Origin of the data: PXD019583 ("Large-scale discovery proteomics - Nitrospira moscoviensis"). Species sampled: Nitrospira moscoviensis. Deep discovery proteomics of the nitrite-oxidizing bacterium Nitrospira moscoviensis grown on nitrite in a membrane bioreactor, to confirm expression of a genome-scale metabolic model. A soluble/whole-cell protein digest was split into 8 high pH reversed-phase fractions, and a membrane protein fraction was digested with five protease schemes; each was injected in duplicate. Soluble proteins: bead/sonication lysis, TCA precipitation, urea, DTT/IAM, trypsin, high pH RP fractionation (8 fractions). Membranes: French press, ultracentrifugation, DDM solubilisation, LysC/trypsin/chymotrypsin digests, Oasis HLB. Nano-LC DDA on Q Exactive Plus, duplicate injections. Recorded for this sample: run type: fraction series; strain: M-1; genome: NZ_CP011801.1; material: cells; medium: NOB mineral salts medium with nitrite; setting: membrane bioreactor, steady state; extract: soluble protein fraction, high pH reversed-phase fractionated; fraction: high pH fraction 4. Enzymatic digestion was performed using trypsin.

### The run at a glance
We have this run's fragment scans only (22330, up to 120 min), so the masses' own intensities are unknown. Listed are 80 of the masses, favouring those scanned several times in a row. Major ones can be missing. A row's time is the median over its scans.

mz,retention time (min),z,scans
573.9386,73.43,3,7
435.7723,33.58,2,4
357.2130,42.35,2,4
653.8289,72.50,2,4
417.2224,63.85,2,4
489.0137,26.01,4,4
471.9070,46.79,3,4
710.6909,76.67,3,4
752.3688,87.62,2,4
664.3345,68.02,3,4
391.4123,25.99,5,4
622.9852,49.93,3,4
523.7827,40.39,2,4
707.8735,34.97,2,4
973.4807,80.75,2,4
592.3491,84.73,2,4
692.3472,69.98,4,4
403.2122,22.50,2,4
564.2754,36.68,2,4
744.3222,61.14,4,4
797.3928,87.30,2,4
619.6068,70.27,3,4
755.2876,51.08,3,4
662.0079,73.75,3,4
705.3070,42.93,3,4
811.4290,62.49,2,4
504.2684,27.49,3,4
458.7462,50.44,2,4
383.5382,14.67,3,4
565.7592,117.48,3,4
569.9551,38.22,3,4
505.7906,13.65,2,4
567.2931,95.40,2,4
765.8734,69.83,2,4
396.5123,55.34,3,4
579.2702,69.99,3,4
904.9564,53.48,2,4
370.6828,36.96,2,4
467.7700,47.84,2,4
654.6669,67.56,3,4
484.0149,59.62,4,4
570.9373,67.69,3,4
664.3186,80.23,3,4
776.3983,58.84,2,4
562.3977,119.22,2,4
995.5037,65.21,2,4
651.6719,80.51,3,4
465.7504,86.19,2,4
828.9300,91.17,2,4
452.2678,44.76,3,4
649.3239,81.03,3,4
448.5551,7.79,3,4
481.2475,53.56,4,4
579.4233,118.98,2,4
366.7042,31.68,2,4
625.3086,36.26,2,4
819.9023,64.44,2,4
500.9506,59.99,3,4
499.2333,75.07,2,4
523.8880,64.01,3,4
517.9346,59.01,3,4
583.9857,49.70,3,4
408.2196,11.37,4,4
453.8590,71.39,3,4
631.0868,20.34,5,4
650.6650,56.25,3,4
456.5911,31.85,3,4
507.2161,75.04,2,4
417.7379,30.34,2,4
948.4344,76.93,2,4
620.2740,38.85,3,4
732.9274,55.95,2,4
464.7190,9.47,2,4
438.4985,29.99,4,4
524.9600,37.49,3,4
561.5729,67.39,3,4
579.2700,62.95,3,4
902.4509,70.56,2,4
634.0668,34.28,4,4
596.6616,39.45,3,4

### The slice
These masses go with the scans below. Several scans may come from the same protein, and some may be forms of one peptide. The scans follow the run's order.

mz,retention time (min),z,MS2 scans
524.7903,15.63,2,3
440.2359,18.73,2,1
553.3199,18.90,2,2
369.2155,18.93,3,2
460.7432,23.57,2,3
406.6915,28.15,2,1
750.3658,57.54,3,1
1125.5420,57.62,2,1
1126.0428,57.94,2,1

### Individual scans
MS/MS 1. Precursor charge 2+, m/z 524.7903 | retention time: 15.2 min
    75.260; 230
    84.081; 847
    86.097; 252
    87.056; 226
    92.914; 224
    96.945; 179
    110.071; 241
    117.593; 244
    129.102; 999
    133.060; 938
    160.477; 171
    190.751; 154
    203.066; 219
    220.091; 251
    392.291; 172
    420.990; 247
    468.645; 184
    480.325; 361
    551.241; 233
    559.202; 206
What each peak is:
y1 +N: 133.060
y2 +S: 220.091
y5 +PFS: 551.241
y2-NH3: 203.066
b4-H2O: 480.325
immonium K-NH3: 84.081
immonium L/I: 86.097
immonium N: 87.056
Putative peptide: KIKQPFSSN
Confidence in the match: 0.90
Runners-up: none found
Protein: Iron-sulfur cluster carrier protein (mrp, A0A0K2GD16)

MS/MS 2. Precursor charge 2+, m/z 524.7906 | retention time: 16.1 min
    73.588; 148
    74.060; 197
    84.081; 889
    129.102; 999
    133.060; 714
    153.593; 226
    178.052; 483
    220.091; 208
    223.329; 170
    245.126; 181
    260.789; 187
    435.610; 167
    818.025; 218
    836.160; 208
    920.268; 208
What each peak is:
y1 +N: 133.060
y2 +S: 220.091
immonium K-NH3: 84.081
Putative peptide: KIKQPFSSN
Confidence in the match: 0.90
Runners-up: none found
Protein: Iron-sulfur cluster carrier protein (mrp, A0A0K2GD16)

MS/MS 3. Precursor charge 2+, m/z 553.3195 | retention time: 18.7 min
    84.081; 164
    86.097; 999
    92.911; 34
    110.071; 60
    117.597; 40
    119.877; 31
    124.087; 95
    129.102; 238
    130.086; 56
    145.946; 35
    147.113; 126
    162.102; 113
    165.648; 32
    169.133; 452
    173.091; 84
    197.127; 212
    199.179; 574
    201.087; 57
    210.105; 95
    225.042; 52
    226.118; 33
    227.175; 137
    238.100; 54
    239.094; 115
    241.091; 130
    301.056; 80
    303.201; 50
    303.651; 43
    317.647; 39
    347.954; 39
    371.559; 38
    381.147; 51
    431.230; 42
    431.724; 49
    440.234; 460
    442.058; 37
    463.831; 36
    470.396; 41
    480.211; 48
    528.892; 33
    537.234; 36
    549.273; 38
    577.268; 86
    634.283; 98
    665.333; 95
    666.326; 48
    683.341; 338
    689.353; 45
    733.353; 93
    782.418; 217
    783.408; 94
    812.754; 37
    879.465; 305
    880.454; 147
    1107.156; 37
What each peak is:
y1 +K: 147.113
y3 +GV: 303.201
y6 +ENH: 683.341
y7 +V: 782.418
y8 +P: 879.465
y8++: 440.234
b2 +IL: 227.175
y1-H2O: 129.102
y1-NH3: 130.086
y6-H2O: 665.333
y6-NH3: 666.326
y8-H2O++: 431.230
y8-NH3++: 431.724
a2: 199.179
int(PV-CO): 169.133
int(PV): 197.127
int(PVENH): 577.268
immonium K-NH3: 84.081
immonium L/I: 86.097
immonium H: 110.071
Putative peptide: ILPVENHGVK
Confidence in the match: 0.99
Runners-up: none found
Protein: Iron-sulfur cluster carrier protein (mrp, A0A0K2GD16)

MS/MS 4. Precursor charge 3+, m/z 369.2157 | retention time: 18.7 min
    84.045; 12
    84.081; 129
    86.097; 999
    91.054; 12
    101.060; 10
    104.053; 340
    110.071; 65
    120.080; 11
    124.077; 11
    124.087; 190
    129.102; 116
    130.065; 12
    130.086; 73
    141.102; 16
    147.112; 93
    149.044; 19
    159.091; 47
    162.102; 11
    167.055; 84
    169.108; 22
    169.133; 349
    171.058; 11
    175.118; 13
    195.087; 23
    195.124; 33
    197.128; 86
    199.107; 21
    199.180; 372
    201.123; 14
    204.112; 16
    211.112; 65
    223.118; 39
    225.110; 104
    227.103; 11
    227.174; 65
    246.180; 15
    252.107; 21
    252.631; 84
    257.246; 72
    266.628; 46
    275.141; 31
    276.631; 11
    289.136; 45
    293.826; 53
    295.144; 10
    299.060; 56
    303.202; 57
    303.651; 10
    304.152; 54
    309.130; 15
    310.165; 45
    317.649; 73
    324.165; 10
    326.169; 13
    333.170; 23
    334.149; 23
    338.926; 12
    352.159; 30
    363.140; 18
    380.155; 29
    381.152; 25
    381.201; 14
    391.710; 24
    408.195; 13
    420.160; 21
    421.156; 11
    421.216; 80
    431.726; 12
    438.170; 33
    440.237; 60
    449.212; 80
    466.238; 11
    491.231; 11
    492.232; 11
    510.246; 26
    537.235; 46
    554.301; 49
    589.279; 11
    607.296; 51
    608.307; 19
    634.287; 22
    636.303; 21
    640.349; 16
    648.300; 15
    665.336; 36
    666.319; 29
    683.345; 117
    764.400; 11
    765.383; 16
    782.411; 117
Same neutral mass as scan 3, in a different charge state and at about the same time. Shared peaks include that scan's b2, y1, y3, y6, y7 and y8++.
What each peak is:
y1 +K: 147.112
y2 +V: 246.180
y3 +G: 303.202
y5 +NH: 554.301
y6 +E: 683.345
y7 +V: 782.411
y7++: 391.710
y8++ +P: 440.237
y8+++: 293.826
b2 +IL: 227.174
y1-H2O: 129.102
y1-NH3: 130.086
y6-H2O: 665.336
y6-NH3: 666.319
y6-H2O++: 333.170
y7-H2O: 764.400
y7-NH3: 765.383
y8-NH3++: 431.726
a2: 199.180
int(PV-CO): 169.133
int(HG): 195.087
int(PV): 197.128
int(NH): 252.107
int(NHG): 309.130
int(PVE): 326.169
int(ENH-H2O): 363.140
int(ENH): 381.152
int(NHGV): 408.195
int(ENHG): 438.170
int(PVENHG): 634.287
immonium E-H2O: 84.045
immonium K-NH3: 84.081
immonium L/I: 86.097
immonium H: 110.071
Putative peptide: ILPVENHGVK
Confidence in the match: 0.99
Runners-up: none found
Protein: Iron-sulfur cluster carrier protein (mrp, A0A0K2GD16)

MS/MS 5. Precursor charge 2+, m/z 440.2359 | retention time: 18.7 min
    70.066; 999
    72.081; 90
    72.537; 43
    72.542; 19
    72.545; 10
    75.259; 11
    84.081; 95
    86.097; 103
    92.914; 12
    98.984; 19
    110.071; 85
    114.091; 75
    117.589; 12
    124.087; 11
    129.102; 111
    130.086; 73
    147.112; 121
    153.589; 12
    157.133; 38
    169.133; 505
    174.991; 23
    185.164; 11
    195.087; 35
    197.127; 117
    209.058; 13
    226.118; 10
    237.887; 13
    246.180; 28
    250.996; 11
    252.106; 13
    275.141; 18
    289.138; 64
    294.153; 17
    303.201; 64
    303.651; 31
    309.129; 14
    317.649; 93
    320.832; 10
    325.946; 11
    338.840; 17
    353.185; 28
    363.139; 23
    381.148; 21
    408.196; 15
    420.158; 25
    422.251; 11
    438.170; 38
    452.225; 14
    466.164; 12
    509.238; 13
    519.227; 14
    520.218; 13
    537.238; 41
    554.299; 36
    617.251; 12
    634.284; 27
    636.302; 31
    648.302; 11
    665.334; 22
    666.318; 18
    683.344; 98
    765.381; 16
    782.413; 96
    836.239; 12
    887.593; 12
Relative to scan 3, this peptide measures about 226.17 Da lighter. Recurring here: scan 3's y1, y3, y6 and y7.
What each peak is:
y1 +K: 147.112
y2 +V: 246.180
y3 +G: 303.201
y5 +NH: 554.299
y6 +E: 683.344
y7 +V: 782.413
b2 +PV: 197.127
b5++ +ENH: 289.138
b6 +G: 634.284
b6++: 317.649
y1-H2O: 129.102
y1-NH3: 130.086
y4-H2O: 422.251
y6-H2O: 665.334
y6-NH3: 666.318
y7-NH3: 765.381
a2: 169.133
int(HG): 195.087
int(NH): 252.106
int(HGV): 294.153
int(NHG): 309.129
int(ENH-H2O): 363.139
int(ENH): 381.148
int(NHGV): 408.196
int(ENHG): 438.170
immonium P: 70.066
immonium V: 72.081
immonium K-NH3: 84.081
immonium H: 110.071
Putative peptide: PVENHGVK
Confidence in the match: 0.99
Runners-up: none found
Protein: Iron-sulfur cluster carrier protein (mrp, A0A0K2GD16)

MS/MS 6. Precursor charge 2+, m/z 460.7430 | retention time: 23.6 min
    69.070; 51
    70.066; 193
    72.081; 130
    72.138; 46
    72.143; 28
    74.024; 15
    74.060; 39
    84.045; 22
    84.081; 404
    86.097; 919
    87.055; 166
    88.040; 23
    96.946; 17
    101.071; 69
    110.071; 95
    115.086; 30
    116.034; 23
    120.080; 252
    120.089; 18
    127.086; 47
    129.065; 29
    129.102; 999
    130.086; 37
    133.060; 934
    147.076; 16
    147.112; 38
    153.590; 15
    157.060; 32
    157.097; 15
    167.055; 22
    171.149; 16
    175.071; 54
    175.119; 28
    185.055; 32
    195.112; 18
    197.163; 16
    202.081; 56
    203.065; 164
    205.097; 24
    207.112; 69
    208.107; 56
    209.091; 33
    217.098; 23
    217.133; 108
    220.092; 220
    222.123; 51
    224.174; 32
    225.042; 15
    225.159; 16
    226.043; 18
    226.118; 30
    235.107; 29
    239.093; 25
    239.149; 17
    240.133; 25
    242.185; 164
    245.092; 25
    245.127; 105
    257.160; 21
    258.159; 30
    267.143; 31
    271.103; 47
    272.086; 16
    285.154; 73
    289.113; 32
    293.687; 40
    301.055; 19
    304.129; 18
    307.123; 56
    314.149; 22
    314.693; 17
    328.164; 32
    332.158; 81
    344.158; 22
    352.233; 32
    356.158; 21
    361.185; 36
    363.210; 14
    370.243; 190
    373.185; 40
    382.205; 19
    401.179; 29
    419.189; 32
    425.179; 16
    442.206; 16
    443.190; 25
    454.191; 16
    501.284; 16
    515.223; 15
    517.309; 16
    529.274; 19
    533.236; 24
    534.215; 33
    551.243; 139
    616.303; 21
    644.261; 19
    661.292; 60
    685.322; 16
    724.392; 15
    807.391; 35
Relative to scan 1, this peptide measures about 128.09 Da lighter. Recurring here: scan 1's y1, y2 and y5.
What each peak is:
y1 +N: 133.060
y2 +S: 220.092
y3 +S: 307.123
y4 +F: 454.191
y5 +P: 551.243
y7 +KQ: 807.391
b2 +IK: 242.185
b3 +Q: 370.243
y1-NH3: 116.034
y2-H2O: 202.081
y2-NH3: 203.065
y3-H2O: 289.113
y5-H2O: 533.236
y5-NH3: 534.215
y6-H2O: 661.292
b2-H2O: 224.174
b2-NH3: 225.159
b3-H2O: 352.233
int(SS-CO): 147.076
int(SS-H2O): 157.060
int(SS): 175.071
int(FS-CO): 207.112
int(FS-H2O): 217.098
int(PF-CO): 217.133
int(QP): 226.118
int(FS): 235.107
int(PF): 245.127
int(KQ): 257.160
int(PFS-H2O): 314.149
int(PFS): 332.158
int(QPF): 373.185
int(PFSS): 419.189
immonium P: 70.066
immonium Q-NH3: 84.045
immonium K-NH3: 84.081
immonium L/I: 86.097
immonium N: 87.055
immonium Q: 101.071
immonium F: 120.080
Putative peptide: IKQPFSSN
Confidence in the match: 0.99
Runners-up: none found
Protein: Iron-sulfur cluster carrier protein (mrp, A0A0K2GD16)

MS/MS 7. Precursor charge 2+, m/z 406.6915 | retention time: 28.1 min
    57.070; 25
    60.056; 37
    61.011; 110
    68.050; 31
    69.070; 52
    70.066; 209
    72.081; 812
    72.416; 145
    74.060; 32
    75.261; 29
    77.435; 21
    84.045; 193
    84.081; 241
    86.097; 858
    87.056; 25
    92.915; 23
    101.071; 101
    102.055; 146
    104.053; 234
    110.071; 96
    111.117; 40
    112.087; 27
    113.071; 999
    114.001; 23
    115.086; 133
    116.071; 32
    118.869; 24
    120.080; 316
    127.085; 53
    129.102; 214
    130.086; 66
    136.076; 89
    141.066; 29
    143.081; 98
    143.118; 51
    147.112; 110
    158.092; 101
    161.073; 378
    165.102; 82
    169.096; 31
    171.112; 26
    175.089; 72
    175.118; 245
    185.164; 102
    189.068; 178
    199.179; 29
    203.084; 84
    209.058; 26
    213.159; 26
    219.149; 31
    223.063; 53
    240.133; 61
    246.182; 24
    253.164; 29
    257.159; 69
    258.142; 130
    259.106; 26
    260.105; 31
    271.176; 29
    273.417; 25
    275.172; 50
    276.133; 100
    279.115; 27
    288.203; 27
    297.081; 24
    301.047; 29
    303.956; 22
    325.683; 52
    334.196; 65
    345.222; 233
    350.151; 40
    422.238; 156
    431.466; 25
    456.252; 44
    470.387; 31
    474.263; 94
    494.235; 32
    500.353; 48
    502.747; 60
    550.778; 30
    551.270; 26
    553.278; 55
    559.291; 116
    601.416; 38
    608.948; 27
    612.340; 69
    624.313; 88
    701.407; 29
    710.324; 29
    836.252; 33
What each peak is:
y1 +K: 147.112
y2 +Q: 275.172
y3 +F: 422.238
y4 +M: 553.278
y5 +A: 624.313
b2 +GM: 189.068
b3 +A: 260.105
y1-H2O: 129.102
y1-NH3: 130.086
y2-H2O: 257.159
y2-NH3: 258.142
a2: 161.073
immonium Q-NH3: 84.045
immonium K-NH3: 84.081
immonium Q: 101.071
immonium M: 104.053
immonium F: 120.080
Putative peptide: GMAMFQK
Confidence in the match: 0.99
Runners-up: none found
Protein: Iron-sulfur cluster carrier protein (mrp, A0A0K2GD16)

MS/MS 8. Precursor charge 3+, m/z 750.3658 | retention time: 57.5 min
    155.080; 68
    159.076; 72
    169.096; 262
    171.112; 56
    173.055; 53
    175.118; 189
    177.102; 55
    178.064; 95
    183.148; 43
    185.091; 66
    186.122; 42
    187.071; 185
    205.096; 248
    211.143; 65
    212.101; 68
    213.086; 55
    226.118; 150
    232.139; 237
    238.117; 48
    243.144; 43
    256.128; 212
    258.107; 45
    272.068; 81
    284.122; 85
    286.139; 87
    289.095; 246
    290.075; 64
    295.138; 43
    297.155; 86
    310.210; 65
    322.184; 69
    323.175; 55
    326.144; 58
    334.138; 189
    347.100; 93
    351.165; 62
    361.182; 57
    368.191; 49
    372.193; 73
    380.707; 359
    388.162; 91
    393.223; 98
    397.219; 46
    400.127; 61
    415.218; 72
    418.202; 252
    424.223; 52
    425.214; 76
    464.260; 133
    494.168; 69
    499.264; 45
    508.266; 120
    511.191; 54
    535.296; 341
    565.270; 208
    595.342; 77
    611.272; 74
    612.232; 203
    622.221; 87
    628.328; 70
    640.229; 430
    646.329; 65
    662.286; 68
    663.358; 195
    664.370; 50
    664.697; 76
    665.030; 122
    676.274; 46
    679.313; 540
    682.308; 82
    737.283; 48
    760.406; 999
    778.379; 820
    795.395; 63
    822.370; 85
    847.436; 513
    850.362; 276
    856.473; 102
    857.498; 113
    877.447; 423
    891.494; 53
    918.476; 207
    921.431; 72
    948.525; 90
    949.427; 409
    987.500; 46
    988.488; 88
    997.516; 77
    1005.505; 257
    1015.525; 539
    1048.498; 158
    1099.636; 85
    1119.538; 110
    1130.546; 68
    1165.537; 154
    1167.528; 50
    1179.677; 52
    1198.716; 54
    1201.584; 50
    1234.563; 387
What each peak is:
y1 +R: 175.118
y2 +F: 322.184
y3 +A: 393.223
y4 +A: 464.260
y5 +A: 535.296
y6 +Q: 663.358
y7 +P: 760.406
y7++: 380.707
y8 +S: 847.436
y8++: 424.223
y9 +A: 918.476
y10 +P: 1015.525
y10++: 508.266
y11 +D: 1130.546
y12 +A: 1201.584
b2 +DG: 173.055
b7: 640.229
b8 +P: 737.283
b9 +I: 850.362
b10 +V: 949.427
b11 +V: 1048.498
b12 +A: 1119.538
b13 +D: 1234.563
y6-NH3: 646.329
y7-NH3++: 372.193
y8-H2O++: 415.218
y10-H2O: 997.516
y10-H2O++: 499.264
b7-H2O: 622.221
a7: 612.232
a9: 822.370
a10: 921.431
int(TG): 159.076
int(PA): 169.096
int(VA): 171.112
int(PI-CO): 183.148
int(SP): 185.091
int(AD): 187.071
int(PI): 211.143
int(DP): 213.086
int(PQ): 226.118
int(PAS-H2O): 238.117
int(PAS): 256.128
int(ADP): 284.122
int(VAD): 286.139
int(PQA): 297.155
int(PIV): 310.210
int(PQAA): 368.191
int(PIVVAD): 595.342
Putative peptide: DGGDTGHPIVVADPASPQAAAFR
Confidence in the match: 0.99
Runners-up: none found
Protein: Iron-sulfur cluster carrier protein (mrp, A0A0K2GD16)
Probable co-eluting peptide: FGEC(cam)QVVNFGEGR, 2+, precursor 749.84. Ions: b2 205.096, y2 232.139, b3 334.138, y3 361.182, y4 418.202, b4 494.168, y5 565.270, y6 679.313, y7 778.379, y8 877.447, y9 1005.505, y10 1165.537

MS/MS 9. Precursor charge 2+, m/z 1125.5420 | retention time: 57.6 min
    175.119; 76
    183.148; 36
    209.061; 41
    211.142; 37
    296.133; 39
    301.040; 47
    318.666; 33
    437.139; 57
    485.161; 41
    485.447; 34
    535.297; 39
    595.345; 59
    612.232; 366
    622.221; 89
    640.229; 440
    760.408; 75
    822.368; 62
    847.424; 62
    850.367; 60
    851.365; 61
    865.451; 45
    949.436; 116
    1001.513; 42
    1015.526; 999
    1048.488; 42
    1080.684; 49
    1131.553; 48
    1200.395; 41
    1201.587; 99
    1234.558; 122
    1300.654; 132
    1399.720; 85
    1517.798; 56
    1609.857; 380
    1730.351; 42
What each peak is:
y1 +R: 175.119
y5: 535.297
y7 +PQ: 760.408
y8 +S: 847.424
y10 +PA: 1015.526
y12 +AD: 1201.587
y13 +V: 1300.654
y14 +V: 1399.720
y16 +PI: 1609.857
b7: 640.229
b9 +PI: 850.367
b10 +V: 949.436
b11 +V: 1048.488
b13 +AD: 1234.558
y17-NH3++: 865.451
y20-H2O++: 1001.513
b6-H2O: 485.161
b7-H2O: 622.221
a7: 612.232
a9: 822.368
int(PI-CO): 183.148
int(PI): 211.142
int(TGH): 296.133
int(PIVVAD): 595.345
b9 13C: 851.365
Putative peptide: DGGDTGHPIVVADPASPQAAAFR at M+1
Confidence in the match: 0.90
Runners-up: none found
Protein: Iron-sulfur cluster carrier protein (mrp, A0A0K2GD16)

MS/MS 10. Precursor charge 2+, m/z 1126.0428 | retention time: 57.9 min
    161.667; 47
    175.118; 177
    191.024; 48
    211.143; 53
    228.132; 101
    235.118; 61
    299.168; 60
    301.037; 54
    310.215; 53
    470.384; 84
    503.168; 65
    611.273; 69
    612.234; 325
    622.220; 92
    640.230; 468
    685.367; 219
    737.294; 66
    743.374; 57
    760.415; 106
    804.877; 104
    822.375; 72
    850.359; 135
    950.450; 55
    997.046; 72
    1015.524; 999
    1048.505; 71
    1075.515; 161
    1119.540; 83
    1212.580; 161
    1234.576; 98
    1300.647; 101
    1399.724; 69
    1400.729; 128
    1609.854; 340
What each peak is:
y1 +R: 175.118
y7: 760.415
y10 +PAS: 1015.524
y13 +VAD: 1300.647
y14 +V: 1399.724
y16 +PI: 1609.854
b6: 503.168
b7 +H: 640.230
b8 +P: 737.294
b9 +I: 850.359
b11 +VV: 1048.505
b12 +A: 1119.540
b13 +D: 1234.576
y7-NH3: 743.374
b7-H2O: 622.220
a7: 612.234
a9: 822.375
int(PI): 211.143
int(HP): 235.118
y14 13C: 1400.729
Putative peptide: DGGDTGHPIVVADPASPQAAAFR at M+2
Confidence in the match: 0.90
Runners-up: none found
Protein: Iron-sulfur cluster carrier protein (mrp, A0A0K2GD16)

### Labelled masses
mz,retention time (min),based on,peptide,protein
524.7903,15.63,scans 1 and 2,KIKQPFSSN,mrp
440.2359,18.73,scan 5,PVENHGVK,mrp
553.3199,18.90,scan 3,ILPVENHGVK,mrp
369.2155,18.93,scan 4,ILPVENHGVK,mrp
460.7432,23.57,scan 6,IKQPFSSN,mrp
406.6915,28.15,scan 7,GMAMFQK,mrp
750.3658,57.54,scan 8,DGGDTGHPIVVADPASPQAAAFR,mrp
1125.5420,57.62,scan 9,DGGDTGHPIVVADPASPQAAAFR at M+1,mrp
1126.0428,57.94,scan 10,DGGDTGHPIVVADPASPQAAAFR at M+2,mrp

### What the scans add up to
- Scans 1, 2, 3, 4, 5, 6, 7, 8, 9 and 10: 6 peptides of Iron-sulfur cluster carrier protein (mrp, A0A0K2GD16). These scans cover residues 84-93, 174-180, 235-257 and 282-290 of its 290 residues.